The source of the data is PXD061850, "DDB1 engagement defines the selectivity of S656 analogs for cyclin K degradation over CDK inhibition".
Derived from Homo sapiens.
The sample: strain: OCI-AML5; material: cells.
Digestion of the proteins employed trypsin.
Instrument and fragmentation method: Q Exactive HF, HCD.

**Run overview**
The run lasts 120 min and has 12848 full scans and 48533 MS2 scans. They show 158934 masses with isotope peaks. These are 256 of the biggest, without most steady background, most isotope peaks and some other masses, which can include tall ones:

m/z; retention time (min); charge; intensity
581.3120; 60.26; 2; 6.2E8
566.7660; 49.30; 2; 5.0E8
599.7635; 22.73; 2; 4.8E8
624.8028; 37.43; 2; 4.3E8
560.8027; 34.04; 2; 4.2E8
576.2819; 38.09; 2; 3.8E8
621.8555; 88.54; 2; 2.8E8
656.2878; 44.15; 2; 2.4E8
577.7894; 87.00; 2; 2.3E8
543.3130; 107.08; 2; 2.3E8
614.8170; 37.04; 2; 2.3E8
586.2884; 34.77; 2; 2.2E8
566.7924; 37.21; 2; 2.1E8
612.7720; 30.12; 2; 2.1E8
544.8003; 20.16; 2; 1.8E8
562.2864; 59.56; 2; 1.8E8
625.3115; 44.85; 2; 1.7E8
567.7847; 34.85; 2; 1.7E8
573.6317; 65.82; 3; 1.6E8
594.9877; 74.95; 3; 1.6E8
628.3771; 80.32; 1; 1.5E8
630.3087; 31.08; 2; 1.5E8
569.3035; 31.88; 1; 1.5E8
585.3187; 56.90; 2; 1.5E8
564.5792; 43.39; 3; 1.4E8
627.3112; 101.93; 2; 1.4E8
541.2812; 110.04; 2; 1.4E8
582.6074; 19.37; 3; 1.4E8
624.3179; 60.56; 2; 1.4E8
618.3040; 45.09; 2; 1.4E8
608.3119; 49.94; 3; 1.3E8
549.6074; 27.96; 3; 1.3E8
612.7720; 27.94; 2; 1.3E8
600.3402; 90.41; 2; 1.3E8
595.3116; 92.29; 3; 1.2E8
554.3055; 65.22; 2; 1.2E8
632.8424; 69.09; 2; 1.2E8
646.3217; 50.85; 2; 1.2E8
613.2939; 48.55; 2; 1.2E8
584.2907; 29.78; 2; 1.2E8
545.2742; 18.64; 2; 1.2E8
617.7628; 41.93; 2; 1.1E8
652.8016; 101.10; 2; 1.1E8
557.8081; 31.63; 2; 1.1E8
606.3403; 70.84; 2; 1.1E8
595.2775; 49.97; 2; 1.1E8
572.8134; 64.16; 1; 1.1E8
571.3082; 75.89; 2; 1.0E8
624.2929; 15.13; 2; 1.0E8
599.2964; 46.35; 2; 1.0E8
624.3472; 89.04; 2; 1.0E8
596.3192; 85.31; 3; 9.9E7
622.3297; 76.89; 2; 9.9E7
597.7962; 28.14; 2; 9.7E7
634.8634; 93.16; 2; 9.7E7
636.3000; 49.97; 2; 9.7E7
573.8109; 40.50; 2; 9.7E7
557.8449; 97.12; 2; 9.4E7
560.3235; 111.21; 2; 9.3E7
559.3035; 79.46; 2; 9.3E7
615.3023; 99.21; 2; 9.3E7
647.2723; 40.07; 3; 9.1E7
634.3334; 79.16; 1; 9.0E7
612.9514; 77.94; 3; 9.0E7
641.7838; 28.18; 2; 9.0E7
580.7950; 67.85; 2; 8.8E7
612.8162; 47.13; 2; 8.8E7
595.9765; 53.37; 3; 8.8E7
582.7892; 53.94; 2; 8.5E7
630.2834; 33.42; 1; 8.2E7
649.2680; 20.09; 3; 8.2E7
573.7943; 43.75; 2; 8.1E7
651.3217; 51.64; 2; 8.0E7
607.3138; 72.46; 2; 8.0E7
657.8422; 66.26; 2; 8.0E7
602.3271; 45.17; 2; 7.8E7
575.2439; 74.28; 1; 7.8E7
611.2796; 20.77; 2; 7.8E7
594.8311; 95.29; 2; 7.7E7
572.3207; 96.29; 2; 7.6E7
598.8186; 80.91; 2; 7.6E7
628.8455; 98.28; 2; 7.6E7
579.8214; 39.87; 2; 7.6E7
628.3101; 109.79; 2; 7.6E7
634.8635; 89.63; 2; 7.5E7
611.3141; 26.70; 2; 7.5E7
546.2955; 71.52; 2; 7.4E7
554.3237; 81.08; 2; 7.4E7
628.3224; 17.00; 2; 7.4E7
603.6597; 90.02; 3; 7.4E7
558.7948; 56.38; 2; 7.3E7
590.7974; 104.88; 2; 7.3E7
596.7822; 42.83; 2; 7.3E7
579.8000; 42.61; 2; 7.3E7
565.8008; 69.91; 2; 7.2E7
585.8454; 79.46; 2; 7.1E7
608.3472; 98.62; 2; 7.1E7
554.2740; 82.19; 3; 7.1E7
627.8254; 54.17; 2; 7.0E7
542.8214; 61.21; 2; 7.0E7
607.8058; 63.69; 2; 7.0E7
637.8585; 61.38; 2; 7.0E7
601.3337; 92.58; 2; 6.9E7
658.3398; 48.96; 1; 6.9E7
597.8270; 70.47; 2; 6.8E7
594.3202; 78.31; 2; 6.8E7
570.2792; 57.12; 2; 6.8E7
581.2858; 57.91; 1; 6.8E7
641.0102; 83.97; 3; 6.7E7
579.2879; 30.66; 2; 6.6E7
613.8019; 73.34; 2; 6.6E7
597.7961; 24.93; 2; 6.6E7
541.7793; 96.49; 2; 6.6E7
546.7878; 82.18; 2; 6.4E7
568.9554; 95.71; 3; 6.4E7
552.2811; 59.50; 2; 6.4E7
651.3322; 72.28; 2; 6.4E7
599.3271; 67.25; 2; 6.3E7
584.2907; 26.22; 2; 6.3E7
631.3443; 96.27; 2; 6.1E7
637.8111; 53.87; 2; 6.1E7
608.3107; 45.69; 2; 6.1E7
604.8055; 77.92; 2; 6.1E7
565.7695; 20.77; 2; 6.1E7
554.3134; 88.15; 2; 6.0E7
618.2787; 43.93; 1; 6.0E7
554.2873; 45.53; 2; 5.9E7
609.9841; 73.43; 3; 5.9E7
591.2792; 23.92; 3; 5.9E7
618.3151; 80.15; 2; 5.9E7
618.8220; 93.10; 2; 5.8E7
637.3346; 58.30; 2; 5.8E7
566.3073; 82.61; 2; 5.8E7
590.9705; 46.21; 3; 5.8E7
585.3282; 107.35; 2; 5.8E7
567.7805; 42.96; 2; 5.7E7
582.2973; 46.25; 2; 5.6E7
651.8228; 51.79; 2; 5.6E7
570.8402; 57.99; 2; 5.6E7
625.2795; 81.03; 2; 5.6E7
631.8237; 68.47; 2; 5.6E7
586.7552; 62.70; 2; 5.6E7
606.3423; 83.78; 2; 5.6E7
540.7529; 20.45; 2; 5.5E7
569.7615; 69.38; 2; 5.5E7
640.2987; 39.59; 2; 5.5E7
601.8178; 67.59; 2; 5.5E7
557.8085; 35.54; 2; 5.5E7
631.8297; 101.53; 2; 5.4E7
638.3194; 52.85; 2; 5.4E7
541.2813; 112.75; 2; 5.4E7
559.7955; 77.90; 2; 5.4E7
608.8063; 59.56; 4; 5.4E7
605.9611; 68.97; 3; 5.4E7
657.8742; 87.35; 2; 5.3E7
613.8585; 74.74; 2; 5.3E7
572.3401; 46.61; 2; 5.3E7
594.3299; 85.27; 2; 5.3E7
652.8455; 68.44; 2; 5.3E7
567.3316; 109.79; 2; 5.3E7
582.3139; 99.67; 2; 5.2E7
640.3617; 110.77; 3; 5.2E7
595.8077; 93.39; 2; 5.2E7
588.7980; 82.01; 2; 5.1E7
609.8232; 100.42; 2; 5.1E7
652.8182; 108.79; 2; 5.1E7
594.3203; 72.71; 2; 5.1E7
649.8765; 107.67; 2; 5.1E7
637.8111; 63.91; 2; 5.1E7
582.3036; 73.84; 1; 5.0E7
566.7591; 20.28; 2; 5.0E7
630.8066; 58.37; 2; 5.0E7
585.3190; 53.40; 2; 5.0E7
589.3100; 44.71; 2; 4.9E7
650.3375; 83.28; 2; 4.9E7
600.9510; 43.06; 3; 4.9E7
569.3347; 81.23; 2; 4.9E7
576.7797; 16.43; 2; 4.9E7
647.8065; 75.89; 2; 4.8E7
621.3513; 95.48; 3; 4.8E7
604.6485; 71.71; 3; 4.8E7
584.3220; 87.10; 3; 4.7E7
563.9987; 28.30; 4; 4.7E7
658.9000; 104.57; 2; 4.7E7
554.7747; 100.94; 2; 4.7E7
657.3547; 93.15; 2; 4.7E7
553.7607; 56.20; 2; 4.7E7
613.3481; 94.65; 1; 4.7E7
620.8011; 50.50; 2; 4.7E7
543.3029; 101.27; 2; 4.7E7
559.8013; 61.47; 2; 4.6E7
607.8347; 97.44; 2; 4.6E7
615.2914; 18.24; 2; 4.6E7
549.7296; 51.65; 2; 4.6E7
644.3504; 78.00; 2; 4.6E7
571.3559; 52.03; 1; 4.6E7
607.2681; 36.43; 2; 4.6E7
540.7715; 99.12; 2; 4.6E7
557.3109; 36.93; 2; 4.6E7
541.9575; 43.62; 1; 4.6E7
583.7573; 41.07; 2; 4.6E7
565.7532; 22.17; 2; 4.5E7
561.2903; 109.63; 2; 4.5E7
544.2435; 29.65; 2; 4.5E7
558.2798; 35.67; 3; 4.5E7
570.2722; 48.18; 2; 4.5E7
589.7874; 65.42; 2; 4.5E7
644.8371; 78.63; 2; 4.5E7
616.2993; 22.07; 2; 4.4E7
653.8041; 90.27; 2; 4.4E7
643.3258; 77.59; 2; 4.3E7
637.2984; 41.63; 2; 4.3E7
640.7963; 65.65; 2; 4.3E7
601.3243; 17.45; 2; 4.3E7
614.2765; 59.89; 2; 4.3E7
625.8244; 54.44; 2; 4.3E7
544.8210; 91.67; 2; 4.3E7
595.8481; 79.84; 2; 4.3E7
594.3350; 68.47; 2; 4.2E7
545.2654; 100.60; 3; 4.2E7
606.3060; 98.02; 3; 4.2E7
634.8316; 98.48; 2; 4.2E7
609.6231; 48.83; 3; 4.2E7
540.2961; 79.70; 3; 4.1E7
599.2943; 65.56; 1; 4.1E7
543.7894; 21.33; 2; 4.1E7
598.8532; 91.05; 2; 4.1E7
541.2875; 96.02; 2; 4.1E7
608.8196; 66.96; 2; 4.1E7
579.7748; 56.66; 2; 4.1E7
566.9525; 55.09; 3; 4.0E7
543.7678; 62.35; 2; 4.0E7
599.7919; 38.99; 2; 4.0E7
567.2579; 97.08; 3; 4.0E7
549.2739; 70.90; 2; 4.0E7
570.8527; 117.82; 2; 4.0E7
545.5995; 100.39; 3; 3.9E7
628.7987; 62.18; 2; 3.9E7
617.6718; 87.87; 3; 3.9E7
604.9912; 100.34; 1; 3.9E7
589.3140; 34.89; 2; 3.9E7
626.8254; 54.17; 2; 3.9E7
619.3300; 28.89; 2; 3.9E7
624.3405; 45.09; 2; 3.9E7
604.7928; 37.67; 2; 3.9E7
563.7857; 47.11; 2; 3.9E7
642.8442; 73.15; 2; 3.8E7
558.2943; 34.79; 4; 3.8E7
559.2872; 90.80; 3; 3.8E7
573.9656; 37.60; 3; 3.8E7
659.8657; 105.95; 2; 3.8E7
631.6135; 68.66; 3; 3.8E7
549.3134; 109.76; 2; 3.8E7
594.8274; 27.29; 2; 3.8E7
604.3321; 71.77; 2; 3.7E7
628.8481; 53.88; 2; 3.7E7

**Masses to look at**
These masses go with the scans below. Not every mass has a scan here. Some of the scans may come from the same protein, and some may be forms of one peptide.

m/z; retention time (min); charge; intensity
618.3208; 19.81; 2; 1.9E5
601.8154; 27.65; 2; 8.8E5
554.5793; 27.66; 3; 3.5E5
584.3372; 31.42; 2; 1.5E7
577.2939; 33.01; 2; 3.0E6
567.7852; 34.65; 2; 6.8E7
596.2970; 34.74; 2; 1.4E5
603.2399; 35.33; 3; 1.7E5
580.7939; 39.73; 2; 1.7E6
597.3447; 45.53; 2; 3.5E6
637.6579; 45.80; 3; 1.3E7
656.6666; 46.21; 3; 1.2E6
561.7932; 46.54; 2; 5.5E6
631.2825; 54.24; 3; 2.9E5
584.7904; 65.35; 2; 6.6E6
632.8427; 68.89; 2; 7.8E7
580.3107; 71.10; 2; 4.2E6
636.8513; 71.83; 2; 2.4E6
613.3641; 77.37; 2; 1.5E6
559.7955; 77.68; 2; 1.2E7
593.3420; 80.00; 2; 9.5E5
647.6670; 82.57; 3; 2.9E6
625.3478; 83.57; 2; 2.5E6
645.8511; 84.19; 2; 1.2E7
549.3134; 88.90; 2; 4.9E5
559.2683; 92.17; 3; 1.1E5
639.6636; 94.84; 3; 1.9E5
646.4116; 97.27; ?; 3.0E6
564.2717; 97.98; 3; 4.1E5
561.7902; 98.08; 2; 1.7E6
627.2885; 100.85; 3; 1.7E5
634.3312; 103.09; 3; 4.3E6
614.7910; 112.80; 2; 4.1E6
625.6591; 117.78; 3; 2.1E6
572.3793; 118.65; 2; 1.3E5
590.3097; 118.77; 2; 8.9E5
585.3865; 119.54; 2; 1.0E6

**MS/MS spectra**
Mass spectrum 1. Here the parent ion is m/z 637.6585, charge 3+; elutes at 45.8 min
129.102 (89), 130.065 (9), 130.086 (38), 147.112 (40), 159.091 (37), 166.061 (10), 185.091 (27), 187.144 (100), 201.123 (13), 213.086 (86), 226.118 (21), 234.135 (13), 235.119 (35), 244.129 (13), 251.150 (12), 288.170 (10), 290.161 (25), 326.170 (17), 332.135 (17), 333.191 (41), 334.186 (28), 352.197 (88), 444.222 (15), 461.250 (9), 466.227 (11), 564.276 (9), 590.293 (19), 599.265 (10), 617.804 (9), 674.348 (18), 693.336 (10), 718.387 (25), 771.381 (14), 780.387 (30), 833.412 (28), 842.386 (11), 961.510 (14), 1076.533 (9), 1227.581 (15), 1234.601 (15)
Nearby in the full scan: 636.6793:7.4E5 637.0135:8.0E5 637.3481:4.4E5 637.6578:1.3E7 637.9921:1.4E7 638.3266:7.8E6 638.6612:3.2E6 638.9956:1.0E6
Peak identities:
147.112: y1
333.191: y2
461.250: y3
590.293: y4
718.387: y5
833.412: y6
961.510: y7
1076.533: y8
1234.601: y10
617.804: y10^2+
674.348: y11^2+
780.387: y13^2+
352.197: b3
564.276: b5
129.102: y1-18
130.086: y1-17
444.222: y3-17
771.381: y13-18^2+
334.186: b3-18
187.144: a2
185.091: int PD-28
213.086: int PD
235.119: int HP
244.129: int DK
251.150: int LH
326.170: int PDL
599.265: int PDLGTD
159.091: imm(W)
Candidate: TLHPDLGTDKDKEQWK
P(correct): 0.99

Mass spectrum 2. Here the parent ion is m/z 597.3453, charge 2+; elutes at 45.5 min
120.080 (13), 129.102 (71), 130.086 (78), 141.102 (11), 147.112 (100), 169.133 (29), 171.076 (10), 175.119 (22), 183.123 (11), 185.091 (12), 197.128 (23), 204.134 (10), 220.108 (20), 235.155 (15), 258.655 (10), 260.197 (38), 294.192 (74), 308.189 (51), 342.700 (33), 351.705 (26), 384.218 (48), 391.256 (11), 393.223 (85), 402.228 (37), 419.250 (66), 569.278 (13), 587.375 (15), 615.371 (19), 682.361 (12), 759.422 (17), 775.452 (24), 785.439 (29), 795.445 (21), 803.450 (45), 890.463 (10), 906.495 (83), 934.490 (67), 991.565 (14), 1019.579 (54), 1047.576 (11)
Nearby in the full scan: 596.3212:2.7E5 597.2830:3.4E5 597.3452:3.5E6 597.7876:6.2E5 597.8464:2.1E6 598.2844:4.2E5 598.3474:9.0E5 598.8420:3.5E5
Peak identities:
147.112: y1
260.197: y2
183.123: b1
419.250: b3
615.371: b5
308.189: b5^2+
351.705: b6^2+
803.450: b7
402.228: b7^2+
934.490: b8
1047.576: b9
129.102: y1-18
130.086: y1-17
342.700: b6-18^2+
785.439: b7-18
393.223: b7-18^2+
391.256: a3
587.375: a5
775.452: a7
906.495: a8
1019.579: a9
169.133: int PV-28
197.128: int PV
Candidate: (+26.02)-RVHPVSTMIK
P(correct): 0.80

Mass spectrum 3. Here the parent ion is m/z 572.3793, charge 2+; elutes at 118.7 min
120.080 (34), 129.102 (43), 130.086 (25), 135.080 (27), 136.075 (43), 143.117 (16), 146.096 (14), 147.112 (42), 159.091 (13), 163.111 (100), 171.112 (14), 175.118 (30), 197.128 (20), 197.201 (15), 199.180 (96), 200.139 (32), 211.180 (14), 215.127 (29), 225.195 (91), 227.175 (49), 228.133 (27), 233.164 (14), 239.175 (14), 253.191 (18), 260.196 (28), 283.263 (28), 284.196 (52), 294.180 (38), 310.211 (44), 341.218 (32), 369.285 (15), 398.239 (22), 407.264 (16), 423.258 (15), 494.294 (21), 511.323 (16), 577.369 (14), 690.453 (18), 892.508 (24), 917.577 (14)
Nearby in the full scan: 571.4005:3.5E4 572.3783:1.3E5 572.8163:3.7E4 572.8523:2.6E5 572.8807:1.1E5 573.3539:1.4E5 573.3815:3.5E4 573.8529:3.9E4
Peak identities:
147.112: y1
294.180: y2
407.264: y3
577.369: y5
690.453: y6
917.577: y8
227.175: b2
341.218: b3
129.102: y1-18
130.086: y1-17
199.180: a2
284.196: int ILG
398.239: int NILG
120.080: imm(F)
Candidate: LLNILGLIFK
P(correct): 0.99

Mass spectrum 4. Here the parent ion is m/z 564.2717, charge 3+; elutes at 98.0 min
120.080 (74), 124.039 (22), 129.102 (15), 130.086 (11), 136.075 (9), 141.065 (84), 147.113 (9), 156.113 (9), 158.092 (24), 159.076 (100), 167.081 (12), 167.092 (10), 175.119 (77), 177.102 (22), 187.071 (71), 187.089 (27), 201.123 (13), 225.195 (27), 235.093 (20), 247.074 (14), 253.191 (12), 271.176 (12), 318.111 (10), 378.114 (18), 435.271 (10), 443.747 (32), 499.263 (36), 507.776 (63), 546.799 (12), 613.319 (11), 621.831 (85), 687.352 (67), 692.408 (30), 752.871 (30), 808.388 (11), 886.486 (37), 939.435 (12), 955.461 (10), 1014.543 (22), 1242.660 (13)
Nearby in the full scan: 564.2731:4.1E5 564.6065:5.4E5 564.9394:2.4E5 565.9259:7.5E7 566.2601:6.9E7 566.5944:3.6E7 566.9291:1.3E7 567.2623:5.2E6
Peak identities:
175.119: y1
435.271: y3
692.408: y6
886.486: y7
443.747: y7^2+
1014.543: y8
507.776: y8^2+
1242.660: y10
621.831: y10^2+
687.352: y11^2+
752.871: y12^2+
187.071: b2
318.111: b3
158.092: y1-17
271.176: y2-17
499.263: y8-17^2+
613.319: y10-17^2+
808.388: y13-18^2+
159.076: a2
201.123: int SL
247.074: int MD
378.114: int MMD
120.080: imm(F)
Candidate: GEMMDLQH(+57.02)GSLFLR
P(correct): 0.75

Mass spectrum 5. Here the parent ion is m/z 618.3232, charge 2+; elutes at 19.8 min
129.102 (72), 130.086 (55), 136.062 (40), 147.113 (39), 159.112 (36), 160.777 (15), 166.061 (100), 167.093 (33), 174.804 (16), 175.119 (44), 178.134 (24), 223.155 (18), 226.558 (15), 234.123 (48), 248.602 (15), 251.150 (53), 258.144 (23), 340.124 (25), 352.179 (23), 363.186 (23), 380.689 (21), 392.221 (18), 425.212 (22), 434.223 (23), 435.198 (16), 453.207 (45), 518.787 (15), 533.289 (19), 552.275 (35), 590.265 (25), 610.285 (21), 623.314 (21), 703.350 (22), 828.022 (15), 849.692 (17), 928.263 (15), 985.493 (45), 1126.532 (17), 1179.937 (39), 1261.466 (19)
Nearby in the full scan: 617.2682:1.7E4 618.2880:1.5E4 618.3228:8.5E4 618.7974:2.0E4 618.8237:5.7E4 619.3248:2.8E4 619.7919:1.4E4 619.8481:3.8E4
Peak identities:
147.113: y1
363.186: y3
434.223: y4
533.289: y5
392.221: y7^2+
985.493: y9
251.150: b2
453.207: b4
590.265: b5
703.350: b6
352.179: b6^2+
129.102: y1-18
130.086: y1-17
258.144: y2-18
435.198: b4-18
223.155: a2
425.212: a4
340.124: int HSD
Candidate: IHSDHLVASEK
P(correct): 0.99

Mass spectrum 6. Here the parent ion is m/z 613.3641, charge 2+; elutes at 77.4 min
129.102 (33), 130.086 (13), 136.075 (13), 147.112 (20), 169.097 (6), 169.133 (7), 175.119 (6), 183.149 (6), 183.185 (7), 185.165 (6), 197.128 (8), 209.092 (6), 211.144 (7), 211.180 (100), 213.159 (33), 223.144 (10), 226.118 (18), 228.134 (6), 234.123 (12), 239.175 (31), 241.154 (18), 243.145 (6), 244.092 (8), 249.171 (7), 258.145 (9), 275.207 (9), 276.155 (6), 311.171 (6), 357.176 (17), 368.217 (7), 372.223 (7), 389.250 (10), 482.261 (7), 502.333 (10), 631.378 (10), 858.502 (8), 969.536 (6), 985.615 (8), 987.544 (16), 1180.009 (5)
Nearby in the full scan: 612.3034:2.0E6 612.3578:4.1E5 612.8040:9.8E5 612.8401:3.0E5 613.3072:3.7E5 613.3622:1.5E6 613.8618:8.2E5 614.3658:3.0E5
Peak identities:
147.112: y1
275.207: y2
389.250: y3
502.333: y4
631.378: y5
858.502: y7
987.544: y8
239.175: b2
368.217: b3
482.261: b4
129.102: y1-18
130.086: y1-17
372.223: y3-17
969.536: y8-18
211.180: a2
228.134: int NI
243.145: int NK
244.092: int EN
357.176: int LEN
Candidate: (+26.02)-VLENIELNKK
P(correct): 0.85

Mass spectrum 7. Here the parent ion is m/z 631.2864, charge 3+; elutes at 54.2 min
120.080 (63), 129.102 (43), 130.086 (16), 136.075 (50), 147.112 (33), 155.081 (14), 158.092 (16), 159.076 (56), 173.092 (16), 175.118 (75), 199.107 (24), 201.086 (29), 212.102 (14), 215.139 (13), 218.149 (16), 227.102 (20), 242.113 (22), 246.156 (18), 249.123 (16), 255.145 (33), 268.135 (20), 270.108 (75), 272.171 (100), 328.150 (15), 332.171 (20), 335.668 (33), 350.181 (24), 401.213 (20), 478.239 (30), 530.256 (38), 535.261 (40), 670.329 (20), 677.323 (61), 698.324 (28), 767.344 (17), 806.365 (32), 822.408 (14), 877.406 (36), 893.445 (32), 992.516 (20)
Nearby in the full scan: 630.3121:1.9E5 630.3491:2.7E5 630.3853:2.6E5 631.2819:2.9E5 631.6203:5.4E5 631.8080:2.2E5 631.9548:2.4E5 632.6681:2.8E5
Peak identities:
175.118: y1
272.171: y2
401.213: y3
530.256: y4
677.323: y5
806.365: y6
877.406: y7
350.181: b3
478.239: b4
535.261: b5
268.135: b5^2+
698.324: b6
158.092: y1-17
255.145: y2-17
332.171: b3-18
767.344: b7-18
670.329: a6
173.092: int EA-28
199.107: int EP-28
201.086: int EA
227.102: int EP
120.080: imm(F)
136.075: imm(Y)
Candidate: (+26.02)-VSHQGYSTEAEFEEPR
P(correct): 0.90

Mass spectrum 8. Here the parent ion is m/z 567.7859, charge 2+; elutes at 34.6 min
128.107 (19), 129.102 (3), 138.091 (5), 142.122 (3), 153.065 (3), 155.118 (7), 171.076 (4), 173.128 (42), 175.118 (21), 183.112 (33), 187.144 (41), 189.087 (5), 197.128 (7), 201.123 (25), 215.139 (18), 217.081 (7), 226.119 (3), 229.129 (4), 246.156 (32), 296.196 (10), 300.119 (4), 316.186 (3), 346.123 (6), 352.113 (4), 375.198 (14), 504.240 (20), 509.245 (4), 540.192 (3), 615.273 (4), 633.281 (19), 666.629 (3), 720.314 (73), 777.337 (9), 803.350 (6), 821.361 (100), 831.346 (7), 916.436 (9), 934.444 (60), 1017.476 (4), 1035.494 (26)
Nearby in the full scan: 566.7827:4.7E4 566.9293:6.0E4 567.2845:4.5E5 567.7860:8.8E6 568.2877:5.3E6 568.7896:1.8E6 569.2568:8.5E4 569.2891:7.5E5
Peak identities:
175.118: y1
246.156: y2
375.198: y3
504.240: y4
633.281: y5
720.314: y6
821.361: y7
934.444: y8
1035.494: y9
201.123: b2
229.129: y2-17
615.273: y5-18
803.350: y7-18
916.436: y8-18
1017.476: y9-18
509.245: y9-18^2+
183.112: b2-18
296.196: b3-18
173.128: a2
171.076: int TS-18
187.144: int TL-28
189.087: int TS
197.128: int TL-18
215.139: int TL
217.081: int SE
316.186: int TLT
346.123: int SEE
Candidate: VTLTSEEEAR
P(correct): 0.99

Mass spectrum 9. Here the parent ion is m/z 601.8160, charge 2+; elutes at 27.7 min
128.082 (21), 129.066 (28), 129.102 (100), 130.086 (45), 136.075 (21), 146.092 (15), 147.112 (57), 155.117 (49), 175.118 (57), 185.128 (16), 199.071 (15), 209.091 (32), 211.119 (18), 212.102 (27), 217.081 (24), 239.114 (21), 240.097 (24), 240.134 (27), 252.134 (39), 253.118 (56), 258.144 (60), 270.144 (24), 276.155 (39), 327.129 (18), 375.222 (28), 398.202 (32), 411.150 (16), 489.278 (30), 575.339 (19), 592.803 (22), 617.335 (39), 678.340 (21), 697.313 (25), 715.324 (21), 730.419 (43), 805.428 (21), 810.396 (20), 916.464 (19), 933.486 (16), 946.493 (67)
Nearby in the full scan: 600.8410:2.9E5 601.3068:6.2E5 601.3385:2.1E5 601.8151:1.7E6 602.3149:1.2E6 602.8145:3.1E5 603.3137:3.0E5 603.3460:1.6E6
Peak identities:
147.112: y1
276.155: y2
375.222: y3
575.339: y5
805.428: y7
933.486: y8
270.144: b2
398.202: b3
715.324: b6
129.102: y1-18
130.086: y1-17
258.144: y2-18
916.464: y8-17
252.134: b2-18
253.118: b2-17
697.313: b6-18
810.396: b7-18
199.071: int ES-18
217.081: int ES
Candidate: (+26.02)-DKQTESLVEK
P(correct): 0.90

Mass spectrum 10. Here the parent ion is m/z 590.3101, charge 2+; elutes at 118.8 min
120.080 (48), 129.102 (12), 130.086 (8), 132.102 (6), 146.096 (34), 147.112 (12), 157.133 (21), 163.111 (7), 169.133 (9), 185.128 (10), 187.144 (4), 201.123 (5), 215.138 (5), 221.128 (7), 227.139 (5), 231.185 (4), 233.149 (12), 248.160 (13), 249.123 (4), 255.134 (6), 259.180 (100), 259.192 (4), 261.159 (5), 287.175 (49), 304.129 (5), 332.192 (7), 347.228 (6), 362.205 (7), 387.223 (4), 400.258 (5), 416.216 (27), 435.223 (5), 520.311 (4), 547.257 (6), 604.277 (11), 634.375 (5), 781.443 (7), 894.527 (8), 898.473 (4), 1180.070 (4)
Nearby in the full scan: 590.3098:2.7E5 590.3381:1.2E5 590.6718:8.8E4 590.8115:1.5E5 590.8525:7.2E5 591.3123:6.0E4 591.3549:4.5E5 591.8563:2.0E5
Peak identities:
132.102: y1
233.149: y2
287.175: b2
416.216: b3
547.257: b4
604.277: b5
215.138: y2-18
362.205: y3-18
259.180: a2
221.128: int FT-28
249.123: int FT
120.080: imm(F)
Candidate: (+26.02)-IFEMGPVFTL
P(correct): 0.85

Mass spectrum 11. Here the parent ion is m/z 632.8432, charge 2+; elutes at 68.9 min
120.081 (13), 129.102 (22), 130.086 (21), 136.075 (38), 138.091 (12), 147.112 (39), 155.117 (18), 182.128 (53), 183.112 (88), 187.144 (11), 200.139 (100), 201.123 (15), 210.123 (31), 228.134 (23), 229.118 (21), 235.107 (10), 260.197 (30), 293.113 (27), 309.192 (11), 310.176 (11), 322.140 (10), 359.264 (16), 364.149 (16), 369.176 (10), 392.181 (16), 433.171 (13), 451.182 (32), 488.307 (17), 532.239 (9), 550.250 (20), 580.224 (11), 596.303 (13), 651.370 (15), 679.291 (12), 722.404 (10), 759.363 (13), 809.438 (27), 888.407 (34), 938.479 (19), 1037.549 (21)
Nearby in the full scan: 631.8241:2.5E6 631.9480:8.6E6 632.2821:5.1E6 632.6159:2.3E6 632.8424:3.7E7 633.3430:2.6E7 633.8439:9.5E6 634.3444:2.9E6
Peak identities:
147.112: y1
260.197: y2
359.264: y3
488.307: y4
651.370: y5
722.404: y6
809.438: y7
938.479: y8
1037.549: y9
228.134: b2
129.102: y1-18
130.086: y1-17
210.123: b2-18
309.192: b3-18
310.176: b3-17
596.303: b6-18
759.363: b7-18
888.407: b8-18
200.139: a2
201.123: int VE-28
229.118: int VE
235.107: int AY
293.113: int YE
322.140: int SAY
364.149: int AYE
392.181: int YEV
451.182: int ESAY
136.075: imm(Y)
Candidate: QVVESAYEVIK
P(correct): 0.99

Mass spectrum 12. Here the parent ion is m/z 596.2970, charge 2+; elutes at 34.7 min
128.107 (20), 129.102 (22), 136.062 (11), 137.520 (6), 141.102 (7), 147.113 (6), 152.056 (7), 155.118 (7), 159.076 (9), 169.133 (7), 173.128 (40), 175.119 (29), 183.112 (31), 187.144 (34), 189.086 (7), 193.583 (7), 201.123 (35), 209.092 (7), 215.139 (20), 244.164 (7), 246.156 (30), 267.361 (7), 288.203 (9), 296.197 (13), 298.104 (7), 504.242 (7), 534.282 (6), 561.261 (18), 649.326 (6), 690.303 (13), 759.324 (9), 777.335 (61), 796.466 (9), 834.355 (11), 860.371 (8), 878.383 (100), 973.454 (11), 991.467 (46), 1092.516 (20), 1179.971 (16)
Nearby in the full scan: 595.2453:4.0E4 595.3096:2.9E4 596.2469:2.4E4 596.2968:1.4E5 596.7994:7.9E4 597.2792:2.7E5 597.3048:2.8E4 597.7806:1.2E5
Peak identities:
175.119: y1
246.156: y2
561.261: y4
690.303: y5
777.335: y6
878.383: y7
991.467: y8
1092.516: y9
201.123: b2
759.324: y6-18
860.371: y7-18
973.454: y8-18
183.112: b2-18
296.197: b3-18
173.128: a2
187.144: int TL-28
189.086: int TS
215.139: int TL
Candidate: VTLTSEE(+57.02)EAR
P(correct): 0.30
Could also be: VTLTSEEE(+57.02)AR (prob. 0.30); VTLTSE(+57.02)EEAR (prob. 0.15)

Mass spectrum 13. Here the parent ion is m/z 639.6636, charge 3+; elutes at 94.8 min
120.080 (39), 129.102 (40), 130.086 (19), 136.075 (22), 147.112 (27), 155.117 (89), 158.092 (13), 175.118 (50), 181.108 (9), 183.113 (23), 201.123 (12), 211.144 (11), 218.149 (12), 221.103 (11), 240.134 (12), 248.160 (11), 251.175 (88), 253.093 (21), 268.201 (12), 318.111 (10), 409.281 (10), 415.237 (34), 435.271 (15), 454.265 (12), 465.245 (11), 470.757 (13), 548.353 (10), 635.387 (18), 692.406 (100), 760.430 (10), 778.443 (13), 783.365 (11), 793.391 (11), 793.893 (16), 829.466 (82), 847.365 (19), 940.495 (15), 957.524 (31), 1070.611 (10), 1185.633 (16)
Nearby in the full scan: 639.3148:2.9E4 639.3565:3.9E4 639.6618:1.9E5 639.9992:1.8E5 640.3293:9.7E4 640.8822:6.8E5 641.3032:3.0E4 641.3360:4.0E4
Peak identities:
175.118: y1
435.271: y3
548.353: y4
635.387: y5
692.406: y6
829.466: y7
415.237: y7^2+
957.524: y8
1070.611: y9
1185.633: y10
268.201: b2
454.265: b4
847.365: b7
158.092: y1-17
940.495: y8-17
470.757: y8-17^2+
251.175: b2-17
783.365: b7-64
183.113: int SL-18
201.123: int SL
120.080: imm(F)
Candidate: (+26.02)-LKGEM(+15.99)MDLQHGSLFLR
P(correct): 0.50
Could also be: (+26.02)-LKGEMM(+15.99)DLQHGSLFLR (prob. 0.35)

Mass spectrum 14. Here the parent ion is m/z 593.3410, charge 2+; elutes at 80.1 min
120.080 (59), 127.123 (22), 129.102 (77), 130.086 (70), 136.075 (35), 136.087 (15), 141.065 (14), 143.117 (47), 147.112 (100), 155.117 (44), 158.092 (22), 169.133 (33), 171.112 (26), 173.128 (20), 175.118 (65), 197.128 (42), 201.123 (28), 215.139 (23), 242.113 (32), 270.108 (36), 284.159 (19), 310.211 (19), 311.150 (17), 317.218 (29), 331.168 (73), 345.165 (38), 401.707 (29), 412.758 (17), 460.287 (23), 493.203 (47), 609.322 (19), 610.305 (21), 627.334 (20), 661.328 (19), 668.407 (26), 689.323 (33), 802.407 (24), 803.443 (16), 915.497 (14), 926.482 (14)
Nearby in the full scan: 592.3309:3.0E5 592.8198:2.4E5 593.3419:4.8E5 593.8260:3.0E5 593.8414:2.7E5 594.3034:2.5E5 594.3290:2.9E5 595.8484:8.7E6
Peak identities:
147.112: y1
317.218: y3
155.117: b1
284.159: b2
627.334: b5
926.482: b8
129.102: y1-18
130.086: y1-17
609.322: b5-18
610.305: b5-17
127.123: a1
Candidate: (+26.02)-KEELTLEGIK
P(correct): 0.70

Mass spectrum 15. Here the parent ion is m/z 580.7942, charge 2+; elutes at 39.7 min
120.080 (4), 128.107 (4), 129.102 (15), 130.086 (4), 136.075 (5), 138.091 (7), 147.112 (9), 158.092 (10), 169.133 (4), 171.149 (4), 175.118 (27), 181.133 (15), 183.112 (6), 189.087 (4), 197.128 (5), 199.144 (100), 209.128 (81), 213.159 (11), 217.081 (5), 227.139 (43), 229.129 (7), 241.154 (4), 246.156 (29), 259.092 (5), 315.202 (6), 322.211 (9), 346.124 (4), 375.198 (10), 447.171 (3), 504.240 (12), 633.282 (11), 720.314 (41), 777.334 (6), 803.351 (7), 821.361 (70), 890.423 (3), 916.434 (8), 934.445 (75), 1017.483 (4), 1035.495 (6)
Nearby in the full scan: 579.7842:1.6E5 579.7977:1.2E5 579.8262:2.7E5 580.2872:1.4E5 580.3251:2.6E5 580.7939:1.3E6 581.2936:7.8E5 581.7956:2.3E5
Against scan 8, this peptide measures about 26.02 Da heavier. The peaks in common include that scan's y2, y3, y4, y5, y6, y7, y8 and y9. Shifted by that mass: that scan's b2 to 227.139.
Peak identities:
175.118: y1
246.156: y2
375.198: y3
504.240: y4
633.282: y5
720.314: y6
821.361: y7
934.445: y8
1035.495: y9
227.139: b2
158.092: y1-17
229.129: y2-17
803.351: y7-18
916.434: y8-18
1017.483: y9-18
209.128: b2-18
322.211: b3-18
199.144: a2
189.087: int TS
217.081: int SE
259.092: int EE
346.124: int SEE
447.171: int TSEE
Candidate: (+26.02)-VTLTSEEEAR
P(correct): 0.85

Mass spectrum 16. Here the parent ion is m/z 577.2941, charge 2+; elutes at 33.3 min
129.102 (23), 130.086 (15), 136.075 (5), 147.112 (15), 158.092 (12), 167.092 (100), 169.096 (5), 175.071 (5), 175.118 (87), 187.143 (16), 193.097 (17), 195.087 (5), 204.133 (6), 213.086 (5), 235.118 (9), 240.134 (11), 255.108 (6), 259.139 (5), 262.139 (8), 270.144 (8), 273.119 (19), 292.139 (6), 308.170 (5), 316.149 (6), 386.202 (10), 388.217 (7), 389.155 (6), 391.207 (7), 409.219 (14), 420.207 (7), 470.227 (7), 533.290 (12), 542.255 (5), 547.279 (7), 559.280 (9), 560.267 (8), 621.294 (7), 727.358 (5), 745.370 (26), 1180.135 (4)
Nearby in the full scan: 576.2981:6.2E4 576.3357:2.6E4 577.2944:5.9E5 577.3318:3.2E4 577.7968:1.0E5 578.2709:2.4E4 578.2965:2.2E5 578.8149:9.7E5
Peak identities:
147.112: y1
262.139: y2
420.207: y4
533.290: y5
745.370: y7
470.227: y8^2+
409.219: b3
621.294: b5
129.102: y1-18
130.086: y1-17
316.149: y6-17^2+
727.358: y7-18
391.207: b3-18
187.143: a2
Candidate: TLH(+57.02)PDLGTDK
P(correct): 0.70

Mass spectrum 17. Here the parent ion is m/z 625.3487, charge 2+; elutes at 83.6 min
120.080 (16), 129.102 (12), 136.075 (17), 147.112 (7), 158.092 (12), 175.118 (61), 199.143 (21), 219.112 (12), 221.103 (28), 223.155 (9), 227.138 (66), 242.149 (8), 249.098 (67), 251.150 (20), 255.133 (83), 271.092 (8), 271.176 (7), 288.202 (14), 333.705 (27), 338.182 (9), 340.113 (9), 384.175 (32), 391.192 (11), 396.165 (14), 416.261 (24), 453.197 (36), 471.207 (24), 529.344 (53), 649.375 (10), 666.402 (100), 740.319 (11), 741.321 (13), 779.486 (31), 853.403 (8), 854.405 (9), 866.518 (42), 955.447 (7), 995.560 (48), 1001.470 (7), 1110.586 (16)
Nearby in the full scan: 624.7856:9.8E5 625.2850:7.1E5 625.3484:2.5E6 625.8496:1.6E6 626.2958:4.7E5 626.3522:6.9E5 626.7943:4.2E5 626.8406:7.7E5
Peak identities:
175.118: y1
288.202: y2
416.261: y3
529.344: y4
666.402: y5
333.705: y5^2+
779.486: y6
866.518: y7
995.560: y8
1110.586: y9
255.133: b2
384.175: b3
471.207: b4
158.092: y1-17
271.176: y2-17
649.375: y5-17
453.197: b4-18
227.138: a2
223.155: int IH-28
242.149: int LQ
251.150: int IH
338.182: int SIH
Candidate: (+26.02)-IDESIHLQLR
P(correct): 0.90

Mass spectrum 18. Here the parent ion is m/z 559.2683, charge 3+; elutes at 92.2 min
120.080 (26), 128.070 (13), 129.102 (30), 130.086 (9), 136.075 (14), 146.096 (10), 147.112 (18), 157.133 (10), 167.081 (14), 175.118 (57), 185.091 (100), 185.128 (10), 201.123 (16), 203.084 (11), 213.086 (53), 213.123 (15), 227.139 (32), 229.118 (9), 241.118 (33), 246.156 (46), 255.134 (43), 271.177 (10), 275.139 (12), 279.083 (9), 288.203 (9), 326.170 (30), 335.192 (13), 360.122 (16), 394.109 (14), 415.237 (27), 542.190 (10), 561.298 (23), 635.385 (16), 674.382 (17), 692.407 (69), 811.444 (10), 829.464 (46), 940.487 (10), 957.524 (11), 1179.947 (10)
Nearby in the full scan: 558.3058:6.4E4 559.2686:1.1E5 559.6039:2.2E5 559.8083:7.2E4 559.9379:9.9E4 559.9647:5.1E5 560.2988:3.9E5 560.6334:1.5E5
Peak identities:
175.118: y1
288.203: y2
635.385: y5
692.407: y6
829.464: y7
415.237: y7^2+
957.524: y8
213.086: b2
360.122: b3
271.177: y2-17
542.190: b5-64
185.091: a2
201.123: int SL
229.118: int DL
279.083: int M(+15.99)M
394.109: int M(+15.99)MD
120.080: imm(F)
Candidate: (+26.02)-GEM(+15.99)MDLQHGSLFLR
P(correct): 0.80
Could also be: (+26.02)-GEMM(+15.99)DLQHGSLFLR (prob. 0.05)

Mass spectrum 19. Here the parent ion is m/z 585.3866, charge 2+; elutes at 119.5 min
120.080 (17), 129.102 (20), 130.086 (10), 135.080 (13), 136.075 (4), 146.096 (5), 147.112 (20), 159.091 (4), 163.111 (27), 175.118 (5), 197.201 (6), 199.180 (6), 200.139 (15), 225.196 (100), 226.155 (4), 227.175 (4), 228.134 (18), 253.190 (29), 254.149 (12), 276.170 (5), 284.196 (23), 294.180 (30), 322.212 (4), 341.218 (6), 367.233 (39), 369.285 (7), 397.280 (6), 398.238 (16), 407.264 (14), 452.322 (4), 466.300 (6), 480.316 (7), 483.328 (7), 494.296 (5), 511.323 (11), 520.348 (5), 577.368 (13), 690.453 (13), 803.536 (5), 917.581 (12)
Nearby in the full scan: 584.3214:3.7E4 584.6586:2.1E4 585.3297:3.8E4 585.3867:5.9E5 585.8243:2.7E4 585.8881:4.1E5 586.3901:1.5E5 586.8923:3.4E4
Compared with scan 3, the neutral mass is about 26.01 Da heavier. Recurring here: that scan's y1, y2, y3, y5, y6 and y8. Moved by the same mass: scan 3's b2 to 253.190, b3 to 367.233.
Peak identities:
147.112: y1
294.180: y2
407.264: y3
520.348: y4
577.368: y5
690.453: y6
803.536: y7
917.581: y8
253.190: b2
367.233: b3
480.316: b4
129.102: y1-18
130.086: y1-17
276.170: y2-18
225.196: a2
452.322: a4
199.180: int IL-28
200.139: int LN-28
227.175: int IL
228.134: int LN
284.196: int ILG
341.218: int LNI
397.280: int ILGL
398.238: int NILG
120.080: imm(F)
Candidate: (+26.02)-LLNILGLIFK
P(correct): 0.90

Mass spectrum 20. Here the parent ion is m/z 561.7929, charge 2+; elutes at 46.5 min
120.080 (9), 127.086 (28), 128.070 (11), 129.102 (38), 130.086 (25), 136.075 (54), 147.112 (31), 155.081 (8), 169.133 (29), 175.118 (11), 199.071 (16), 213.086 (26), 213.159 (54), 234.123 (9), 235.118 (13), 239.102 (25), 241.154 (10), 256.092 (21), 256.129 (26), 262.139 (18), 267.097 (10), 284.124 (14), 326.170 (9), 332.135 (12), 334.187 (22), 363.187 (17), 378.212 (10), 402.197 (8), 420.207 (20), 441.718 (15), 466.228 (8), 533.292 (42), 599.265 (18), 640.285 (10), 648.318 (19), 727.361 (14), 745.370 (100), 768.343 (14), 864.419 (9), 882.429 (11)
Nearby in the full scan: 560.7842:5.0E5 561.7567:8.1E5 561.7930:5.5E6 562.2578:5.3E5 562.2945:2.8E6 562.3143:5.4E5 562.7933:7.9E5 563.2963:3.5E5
Peak identities:
147.112: y1
262.139: y2
363.187: y3
420.207: y4
533.292: y5
648.318: y6
745.370: y7
882.429: y8
441.718: y8^2+
128.070: b1
241.154: b2
378.212: b3
129.102: y1-18
130.086: y1-17
402.197: y4-18
727.361: y7-18
864.419: y8-18
213.159: a2
213.086: int PD
235.118: int HP
326.170: int PDL
599.265: int PDLGTD
Candidate: (+26.02)-TLHPDLGTDK
P(correct): 0.90

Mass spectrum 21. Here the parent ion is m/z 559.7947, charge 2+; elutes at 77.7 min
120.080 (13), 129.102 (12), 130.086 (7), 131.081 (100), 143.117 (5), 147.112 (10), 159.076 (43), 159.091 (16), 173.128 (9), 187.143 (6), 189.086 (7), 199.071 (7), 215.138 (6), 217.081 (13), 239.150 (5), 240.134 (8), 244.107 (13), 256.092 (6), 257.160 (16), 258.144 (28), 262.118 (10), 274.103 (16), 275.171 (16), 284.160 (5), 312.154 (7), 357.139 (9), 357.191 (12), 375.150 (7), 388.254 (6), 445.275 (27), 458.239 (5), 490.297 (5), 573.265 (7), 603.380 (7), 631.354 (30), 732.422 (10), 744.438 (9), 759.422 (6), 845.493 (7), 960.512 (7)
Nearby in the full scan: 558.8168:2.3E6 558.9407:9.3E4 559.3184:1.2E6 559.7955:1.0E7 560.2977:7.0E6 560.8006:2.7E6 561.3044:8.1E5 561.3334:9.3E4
Peak identities:
147.112: y1
275.171: y2
388.254: y3
445.275: y4
631.354: y5
744.438: y6
845.493: y7
960.512: y8
159.076: b2
274.103: b3
375.150: b4
129.102: y1-18
130.086: y1-17
257.160: y2-18
258.144: y2-17
256.092: b3-18
357.139: b4-18
131.081: a2
187.143: int TL-28
189.086: int DT-28
199.071: int DT-18
215.138: int TL
217.081: int DT
244.107: int WG
357.191: int LWG
458.239: int TLWG
159.091: imm(W)
Candidate: SADTLWGIQK
P(correct): 0.99

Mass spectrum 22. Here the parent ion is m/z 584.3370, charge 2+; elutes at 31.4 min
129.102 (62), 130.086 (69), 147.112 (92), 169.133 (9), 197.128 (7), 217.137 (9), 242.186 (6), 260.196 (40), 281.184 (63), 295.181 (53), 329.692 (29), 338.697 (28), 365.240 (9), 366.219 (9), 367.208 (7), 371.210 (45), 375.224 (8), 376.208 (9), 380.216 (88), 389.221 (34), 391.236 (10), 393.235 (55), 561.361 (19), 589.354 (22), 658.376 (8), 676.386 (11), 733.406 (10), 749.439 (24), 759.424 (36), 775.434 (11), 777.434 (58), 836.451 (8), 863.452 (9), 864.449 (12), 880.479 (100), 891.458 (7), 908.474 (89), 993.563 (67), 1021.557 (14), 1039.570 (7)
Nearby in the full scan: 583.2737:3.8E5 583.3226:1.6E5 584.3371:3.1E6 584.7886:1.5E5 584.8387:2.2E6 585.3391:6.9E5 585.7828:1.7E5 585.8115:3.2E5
Peak identities:
147.112: y1
260.196: y2
391.236: y3
775.434: y7
393.235: b3
589.354: b5
295.181: b5^2+
676.386: b6
338.697: b6^2+
777.434: b7
389.221: b7^2+
908.474: b8
1021.557: b9
129.102: y1-18
130.086: y1-17
242.186: y2-18
375.224: b3-18
376.208: b3-17
658.376: b6-18
329.692: b6-18^2+
759.424: b7-18
380.216: b7-18^2+
365.240: a3
561.361: a5
749.439: a7
880.479: a8
993.563: a9
169.133: int PV-28
197.128: int PV
Candidate: RVHPVSTMIK
P(correct): 0.99

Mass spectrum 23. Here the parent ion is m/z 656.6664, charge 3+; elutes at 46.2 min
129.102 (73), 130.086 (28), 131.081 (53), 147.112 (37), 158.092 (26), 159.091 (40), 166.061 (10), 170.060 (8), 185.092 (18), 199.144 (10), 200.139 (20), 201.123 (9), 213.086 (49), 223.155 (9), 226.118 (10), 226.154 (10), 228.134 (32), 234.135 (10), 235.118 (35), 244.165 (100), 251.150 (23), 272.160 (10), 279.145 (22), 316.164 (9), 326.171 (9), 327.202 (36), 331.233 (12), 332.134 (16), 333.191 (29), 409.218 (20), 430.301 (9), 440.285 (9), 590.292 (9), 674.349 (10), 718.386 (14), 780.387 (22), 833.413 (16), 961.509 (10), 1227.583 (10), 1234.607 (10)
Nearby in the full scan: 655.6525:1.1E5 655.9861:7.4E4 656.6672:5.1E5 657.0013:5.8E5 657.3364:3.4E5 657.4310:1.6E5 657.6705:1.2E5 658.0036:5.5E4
Compared with scan 1, this peptide measures about 57.02 Da heavier. The peaks in common include scan 1's y2, y4, y5, y6, y7, y10, y11^2+ and y13^2+. Shifted by that mass: that scan's b3 to 409.218.
Peak identities:
147.112: y1
333.191: y2
590.292: y4
718.386: y5
833.413: y6
961.509: y7
1234.607: y10
674.349: y11^2+
780.387: y13^2+
272.160: b2
409.218: b3
129.102: y1-18
130.086: y1-17
316.164: y2-17
131.081: a1
244.165: a2
185.092: int PD-28
213.086: int PD
223.155: int LH-28
235.118: int HP
251.150: int LH
326.171: int PDL
159.091: imm(W)
Candidate: (+57.02)-TLHPDLGTDKDKEQWK
P(correct): 0.65
Could also be: TLH(+57.02)PDLGTDKDKEQWK (prob. 0.10)

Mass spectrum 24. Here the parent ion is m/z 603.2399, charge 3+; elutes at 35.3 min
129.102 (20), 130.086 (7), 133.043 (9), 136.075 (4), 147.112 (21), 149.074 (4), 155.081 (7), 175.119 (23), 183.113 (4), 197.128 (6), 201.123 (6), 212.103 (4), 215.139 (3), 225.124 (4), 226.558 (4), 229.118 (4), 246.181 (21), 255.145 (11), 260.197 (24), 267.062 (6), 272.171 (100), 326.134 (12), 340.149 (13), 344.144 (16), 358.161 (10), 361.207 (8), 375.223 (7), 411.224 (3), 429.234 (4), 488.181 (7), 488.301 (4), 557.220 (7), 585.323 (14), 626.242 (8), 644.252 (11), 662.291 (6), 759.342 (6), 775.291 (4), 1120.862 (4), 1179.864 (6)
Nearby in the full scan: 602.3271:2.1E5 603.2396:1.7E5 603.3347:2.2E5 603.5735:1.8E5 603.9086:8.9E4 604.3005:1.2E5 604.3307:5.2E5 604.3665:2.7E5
Peak identities: -
Candidate: unidentified

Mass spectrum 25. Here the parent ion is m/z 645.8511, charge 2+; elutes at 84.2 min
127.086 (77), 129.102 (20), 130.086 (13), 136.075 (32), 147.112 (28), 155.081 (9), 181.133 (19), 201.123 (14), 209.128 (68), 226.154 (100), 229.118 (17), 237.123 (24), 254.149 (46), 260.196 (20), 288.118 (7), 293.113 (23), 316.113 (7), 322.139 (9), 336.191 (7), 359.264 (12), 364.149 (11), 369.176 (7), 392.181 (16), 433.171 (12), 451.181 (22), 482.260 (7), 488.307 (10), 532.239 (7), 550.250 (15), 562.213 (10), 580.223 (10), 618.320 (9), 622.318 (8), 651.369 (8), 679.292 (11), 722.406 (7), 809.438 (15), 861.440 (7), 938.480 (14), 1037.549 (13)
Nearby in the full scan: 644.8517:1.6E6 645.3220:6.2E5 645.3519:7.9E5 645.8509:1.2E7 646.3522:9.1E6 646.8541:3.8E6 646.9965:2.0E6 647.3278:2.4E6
Relative to scan 11, this peptide measures about 26.02 Da heavier. Recurring here: that scan's y2, y3, y4, y5, y6, y7, y8 and y9. Shifted by that mass: that scan's b2 to 254.149.
Peak identities:
147.112: y1
260.196: y2
359.264: y3
488.307: y4
651.369: y5
722.406: y6
809.438: y7
938.480: y8
1037.549: y9
155.081: b1
254.149: b2
482.260: b4
129.102: y1-18
130.086: y1-17
237.123: b2-17
336.191: b3-17
622.318: b6-18
127.086: a1
226.154: a2
201.123: int VE-28
229.118: int VE
288.118: int ESA
293.113: int YE
322.139: int SAY
364.149: int AYE
392.181: int YEV
451.181: int ESAY
136.075: imm(Y)
Candidate: (+26.02)-QVVESAYEVIK
P(correct): 0.85

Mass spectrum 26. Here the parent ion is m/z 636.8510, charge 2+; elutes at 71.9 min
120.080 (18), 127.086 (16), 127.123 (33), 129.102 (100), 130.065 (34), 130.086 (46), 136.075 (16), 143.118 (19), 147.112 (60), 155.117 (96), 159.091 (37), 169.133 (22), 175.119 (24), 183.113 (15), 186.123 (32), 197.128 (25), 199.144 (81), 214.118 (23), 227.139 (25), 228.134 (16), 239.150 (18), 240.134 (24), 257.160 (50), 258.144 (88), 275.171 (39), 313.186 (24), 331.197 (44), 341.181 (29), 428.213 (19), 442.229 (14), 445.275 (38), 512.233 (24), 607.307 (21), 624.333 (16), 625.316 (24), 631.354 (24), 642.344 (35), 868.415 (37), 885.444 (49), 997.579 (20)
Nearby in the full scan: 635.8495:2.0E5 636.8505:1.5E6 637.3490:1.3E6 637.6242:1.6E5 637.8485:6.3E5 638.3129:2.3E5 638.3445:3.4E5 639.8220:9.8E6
Compared with scan 21, the neutral mass is about 154.11 Da heavier. The peaks in common include scan 21's y1, y2, y4 and y5. Shifted by that mass: scan 21's b2 to 313.186 (b3 here), b3 to 428.213 (b4 here).
Peak identities:
147.112: y1
275.171: y2
445.275: y4
631.354: y5
155.117: b1
313.186: b3
428.213: b4
642.344: b6
885.444: b8
129.102: y1-18
130.086: y1-17
257.160: y2-18
258.144: y2-17
512.233: b5-17
624.333: b6-18
625.316: b6-17
868.415: b8-17
127.123: a1
159.091: imm(W)
Candidate: (+26.02)-KSADTLWGIQK
P(correct): 0.85

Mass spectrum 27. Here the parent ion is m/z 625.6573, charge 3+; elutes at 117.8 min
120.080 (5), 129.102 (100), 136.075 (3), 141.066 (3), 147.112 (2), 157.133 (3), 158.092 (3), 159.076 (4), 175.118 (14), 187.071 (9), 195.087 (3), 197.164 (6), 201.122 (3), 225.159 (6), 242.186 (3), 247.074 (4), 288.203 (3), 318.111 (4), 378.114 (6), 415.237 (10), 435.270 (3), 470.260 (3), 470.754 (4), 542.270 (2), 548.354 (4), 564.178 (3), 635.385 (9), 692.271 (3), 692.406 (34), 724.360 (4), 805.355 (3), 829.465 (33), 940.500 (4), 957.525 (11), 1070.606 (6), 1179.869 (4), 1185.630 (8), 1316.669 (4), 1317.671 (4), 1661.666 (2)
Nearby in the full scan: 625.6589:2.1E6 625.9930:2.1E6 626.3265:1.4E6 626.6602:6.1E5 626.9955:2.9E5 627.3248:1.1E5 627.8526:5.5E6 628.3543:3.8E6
Peak identities:
175.118: y1
288.203: y2
435.270: y3
548.354: y4
635.385: y5
692.406: y6
829.465: y7
415.237: y7^2+
957.525: y8
1070.606: y9
1185.630: y10
1316.669: y11
724.360: y12^2+
242.186: b2
805.355: b7
158.092: y1-17
940.500: y8-17
470.260: y8-18^2+
470.754: y8-17^2+
225.159: b2-17
159.076: int GE-28
187.071: int GE
195.087: int HG
201.122: int SL
247.074: int MD
318.111: int GEM
378.114: int MMD
120.080: imm(F)
1317.671: y11 iso1
Candidate: LKGEMMDLQHGSLFLR
P(correct): 0.98

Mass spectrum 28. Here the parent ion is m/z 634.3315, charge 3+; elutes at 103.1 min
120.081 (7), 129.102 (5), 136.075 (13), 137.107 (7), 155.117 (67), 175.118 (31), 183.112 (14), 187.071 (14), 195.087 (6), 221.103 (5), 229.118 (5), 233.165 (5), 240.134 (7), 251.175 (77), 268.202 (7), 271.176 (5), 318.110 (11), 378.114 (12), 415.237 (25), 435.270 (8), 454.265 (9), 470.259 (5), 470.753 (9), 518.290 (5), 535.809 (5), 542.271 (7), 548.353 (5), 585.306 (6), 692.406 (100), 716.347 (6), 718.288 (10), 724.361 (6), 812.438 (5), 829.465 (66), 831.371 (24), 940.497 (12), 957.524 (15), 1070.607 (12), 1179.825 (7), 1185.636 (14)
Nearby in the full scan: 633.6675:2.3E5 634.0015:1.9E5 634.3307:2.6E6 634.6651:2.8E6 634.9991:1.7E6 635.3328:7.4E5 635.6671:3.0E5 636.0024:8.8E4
Against scan 27, the neutral mass is about 26.02 Da heavier. Recurring here: that scan's y4, y6, y7, y7^2+, y8, y9, y10 and y12^2+. Shifted by that mass: that scan's b2 to 268.202, b7 to 831.371.
Peak identities:
175.118: y1
435.270: y3
548.353: y4
692.406: y6
829.465: y7
415.237: y7^2+
957.524: y8
1070.607: y9
535.809: y9^2+
1185.636: y10
724.361: y12^2+
268.202: b2
454.265: b4
585.306: b5
716.347: b6
831.371: b7
271.176: y2-17
812.438: y7-17
940.497: y8-17
470.259: y8-18^2+
470.753: y8-17^2+
251.175: b2-17
187.071: int GE
195.087: int HG
229.118: int DL
318.110: int GEM
378.114: int MMD
120.081: imm(F)
Candidate: (+26.02)-LKGEMMDLQHGSLFLR
P(correct): 0.85

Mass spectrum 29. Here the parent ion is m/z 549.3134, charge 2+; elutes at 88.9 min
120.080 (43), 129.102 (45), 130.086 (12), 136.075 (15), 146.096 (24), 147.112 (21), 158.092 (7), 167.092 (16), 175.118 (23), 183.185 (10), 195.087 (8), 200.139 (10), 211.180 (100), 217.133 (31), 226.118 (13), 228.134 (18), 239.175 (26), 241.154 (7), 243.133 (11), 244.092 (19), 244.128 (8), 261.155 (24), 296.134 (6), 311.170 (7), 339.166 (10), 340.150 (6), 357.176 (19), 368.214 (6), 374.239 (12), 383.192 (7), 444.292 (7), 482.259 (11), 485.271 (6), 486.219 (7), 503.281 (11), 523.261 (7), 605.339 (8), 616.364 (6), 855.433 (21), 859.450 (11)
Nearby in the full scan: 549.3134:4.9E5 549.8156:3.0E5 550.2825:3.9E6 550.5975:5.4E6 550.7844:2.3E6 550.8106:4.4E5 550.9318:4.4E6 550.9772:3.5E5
Relative to scan 6, this peptide measures about 128.10 Da lighter. Recurring here: scan 6's b2, b3, b4 and y1. Shifted by that mass: scan 6's y3 to 261.155 (y2 here), y4 to 374.239 (y3 here), y5 to 503.281 (y4 here), y8 to 859.450 (y7 here).
Peak identities:
147.112: y1
261.155: y2
374.239: y3
503.281: y4
616.364: y5
859.450: y7
239.175: b2
368.214: b3
482.259: b4
129.102: y1-18
130.086: y1-17
244.128: y2-17
485.271: y4-18
211.180: a2
339.166: int LEN-18
357.176: int LEN
486.219: int ENIE
Candidate: (+26.02)-VLENIELNK
P(correct): 0.90

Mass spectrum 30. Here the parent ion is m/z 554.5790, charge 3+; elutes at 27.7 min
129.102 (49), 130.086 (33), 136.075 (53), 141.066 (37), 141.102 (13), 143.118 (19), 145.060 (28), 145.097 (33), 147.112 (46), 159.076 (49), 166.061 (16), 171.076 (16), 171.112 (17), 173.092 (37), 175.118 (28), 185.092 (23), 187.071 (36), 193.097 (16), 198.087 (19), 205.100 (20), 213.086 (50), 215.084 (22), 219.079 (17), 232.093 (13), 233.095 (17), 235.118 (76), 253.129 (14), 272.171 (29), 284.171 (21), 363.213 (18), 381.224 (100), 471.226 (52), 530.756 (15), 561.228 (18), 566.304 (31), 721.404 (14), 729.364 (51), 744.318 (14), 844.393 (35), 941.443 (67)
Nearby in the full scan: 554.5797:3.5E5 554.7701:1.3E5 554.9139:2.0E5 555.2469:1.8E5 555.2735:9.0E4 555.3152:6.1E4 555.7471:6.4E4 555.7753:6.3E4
Peak identities:
147.112: y1
284.171: y2
381.224: y3
566.304: y5
729.364: y6
844.393: y7
941.443: y8
471.226: y8^2+
187.071: b2
129.102: y1-18
130.086: y1-17
363.213: y3-18
159.076: a2
145.060: int SG
145.097: int TA-28
173.092: int TA
185.092: int SP
205.100: int MT-28
213.086: int PD
215.084: int MT-18
232.093: int SGS
233.095: int MT
235.118: int PH
561.228: int PDYGQ
136.075: imm(Y)
Candidate: ADMTASGSPDYGQPHK
P(correct): 0.99

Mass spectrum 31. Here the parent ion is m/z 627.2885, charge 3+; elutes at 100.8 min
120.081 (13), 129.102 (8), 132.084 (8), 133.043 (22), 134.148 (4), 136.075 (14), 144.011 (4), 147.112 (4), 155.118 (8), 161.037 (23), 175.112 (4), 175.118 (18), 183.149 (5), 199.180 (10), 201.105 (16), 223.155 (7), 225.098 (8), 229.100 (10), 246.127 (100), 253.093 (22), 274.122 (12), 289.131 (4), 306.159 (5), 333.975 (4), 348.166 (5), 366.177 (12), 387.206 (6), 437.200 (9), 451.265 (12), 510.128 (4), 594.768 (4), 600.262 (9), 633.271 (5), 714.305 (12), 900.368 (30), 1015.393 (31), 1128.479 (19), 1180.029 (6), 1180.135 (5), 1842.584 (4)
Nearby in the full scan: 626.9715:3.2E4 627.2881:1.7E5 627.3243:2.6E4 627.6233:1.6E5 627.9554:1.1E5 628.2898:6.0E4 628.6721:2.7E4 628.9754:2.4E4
Peak identities:
175.118: y1
306.159: y2
437.200: y3
600.262: y4
714.305: y5
900.368: y7
1015.393: y8
1128.479: y9
633.271: y10^2+
274.122: b2
387.206: b3
289.131: y2-17
133.043: a1
246.127: a2
225.098: int DH-28
253.093: int DH
366.177: int LDH
136.075: imm(Y)
Candidate: C(+57.02)ILLDHLDGENYMMR
P(correct): 0.99

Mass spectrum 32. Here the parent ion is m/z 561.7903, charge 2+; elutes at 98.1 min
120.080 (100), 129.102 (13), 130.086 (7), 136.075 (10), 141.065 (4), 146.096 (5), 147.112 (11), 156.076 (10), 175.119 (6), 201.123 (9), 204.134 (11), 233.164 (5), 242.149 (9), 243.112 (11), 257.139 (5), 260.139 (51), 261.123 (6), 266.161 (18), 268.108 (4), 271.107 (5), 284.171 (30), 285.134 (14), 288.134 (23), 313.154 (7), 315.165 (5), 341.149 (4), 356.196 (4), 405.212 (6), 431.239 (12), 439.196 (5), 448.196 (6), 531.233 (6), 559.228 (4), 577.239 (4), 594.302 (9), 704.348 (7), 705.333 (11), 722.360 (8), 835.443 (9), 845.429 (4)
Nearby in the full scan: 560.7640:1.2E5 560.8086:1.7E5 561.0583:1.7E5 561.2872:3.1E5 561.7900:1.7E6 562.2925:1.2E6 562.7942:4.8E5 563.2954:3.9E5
Peak identities:
147.112: y1
284.171: y2
431.239: y3
594.302: y4
722.360: y5
835.443: y6
141.065: b1
288.134: b2
129.102: y1-18
130.086: y1-17
266.161: y2-18
705.333: y5-17
271.107: b2-17
260.139: a2
242.149: int IQ
257.139: int FH-28
285.134: int FH
405.212: int IQY
439.196: int QYF
448.196: int YFH
120.080: imm(F)
136.075: imm(Y)
Candidate: (+26.02)-NFIQYFHK
P(correct): 0.85

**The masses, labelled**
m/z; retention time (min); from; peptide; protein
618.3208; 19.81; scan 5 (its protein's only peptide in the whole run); IHSDHLVASEK; BLOC1S5 (rests on one peptide)
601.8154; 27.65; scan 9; (+26.02)-DKQTESLVEK; NCAPD2
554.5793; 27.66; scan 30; ADMTASGSPDYGQPHK; FLI1
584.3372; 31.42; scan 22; RVHPVSTMIK; LDHA
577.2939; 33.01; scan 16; TLH(+57.02)PDLGTDK (uncertain); LDHA, if the peptide is right
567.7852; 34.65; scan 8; VTLTSEEEAR; LDHA
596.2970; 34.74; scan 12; VTLTSEE(+57.02)EAR (only a guess); LDHA, if the peptide is right
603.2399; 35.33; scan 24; unassigned; -
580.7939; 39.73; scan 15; (+26.02)-VTLTSEEEAR; LDHA
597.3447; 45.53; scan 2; (+26.02)-RVHPVSTMIK (uncertain); LDHA, if the peptide is right
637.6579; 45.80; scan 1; TLHPDLGTDKDKEQWK; LDHA
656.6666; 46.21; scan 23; (+57.02)-TLHPDLGTDKDKEQWK (uncertain); LDHA, if the peptide is right
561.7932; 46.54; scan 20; (+26.02)-TLHPDLGTDK; LDHA
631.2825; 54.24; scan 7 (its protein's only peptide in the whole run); (+26.02)-VSHQGYSTEAEFEEPR; LRPAP1 (rests on one peptide)
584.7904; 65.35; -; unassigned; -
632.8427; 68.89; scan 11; QVVESAYEVIK; LDHA
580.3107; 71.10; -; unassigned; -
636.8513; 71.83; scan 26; (+26.02)-KSADTLWGIQK; LDHA
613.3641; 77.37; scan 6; (+26.02)-VLENIELNKK; EIF3L
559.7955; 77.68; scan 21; SADTLWGIQK; LDHA
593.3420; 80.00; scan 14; (+26.02)-KEELTLEGIK (uncertain); EIF4A2, if the peptide is right
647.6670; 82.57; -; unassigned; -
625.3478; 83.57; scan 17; (+26.02)-IDESIHLQLR; EIF3L
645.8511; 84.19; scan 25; (+26.02)-QVVESAYEVIK; LDHA
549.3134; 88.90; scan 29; (+26.02)-VLENIELNK; EIF3L
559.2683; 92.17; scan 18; (+26.02)-GEM(+15.99)MDLQHGSLFLR (site uncertain); LDHA
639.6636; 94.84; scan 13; (+26.02)-LKGEM(+15.99)MDLQHGSLFLR (site uncertain); LDHA
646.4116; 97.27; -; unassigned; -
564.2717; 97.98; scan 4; GEMMDLQH(+57.02)GSLFLR (uncertain); LDHA, if the peptide is right
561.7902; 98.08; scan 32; (+26.02)-NFIQYFHK; EIF3L
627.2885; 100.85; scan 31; C(+57.02)ILLDHLDGENYMMR; NCAPD2
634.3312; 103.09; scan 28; (+26.02)-LKGEMMDLQHGSLFLR; LDHA
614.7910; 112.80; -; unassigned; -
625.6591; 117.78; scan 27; LKGEMMDLQHGSLFLR; LDHA
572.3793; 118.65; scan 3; LLNILGLIFK; NCAPD2
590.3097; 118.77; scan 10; (+26.02)-IFEMGPVFTL; MT-CO2
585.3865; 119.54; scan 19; (+26.02)-LLNILGLIFK; NCAPD2

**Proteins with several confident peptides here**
- Scans 1, 8, 11, 13, 15, 18, 20, 21, 22, 25, 26, 27 and 28: 9 peptides of L-lactate dehydrogenase A chain (LDHA, P00338). These scans cover residues 58-73, 213-228, 233-243, 269-278, 306-315 and 318-328 of its 332 residues. Scans 2, 4, 12, 16 and 23 may belong here too.
- Scans 3, 9, 19 and 31: 3 peptides of Condensin complex subunit 1 (NCAPD2, Q15021). These scans cover residues 320-334, 562-571 and 1200-1209 of its 1401 residues.
- Scans 6, 17, 29 and 32: 4 peptides of Eukaryotic translation initiation factor 3 subunit L (EIF3L, Q9Y262). These scans cover residues 54-61, 293-302 and 382-391 of its 564 residues.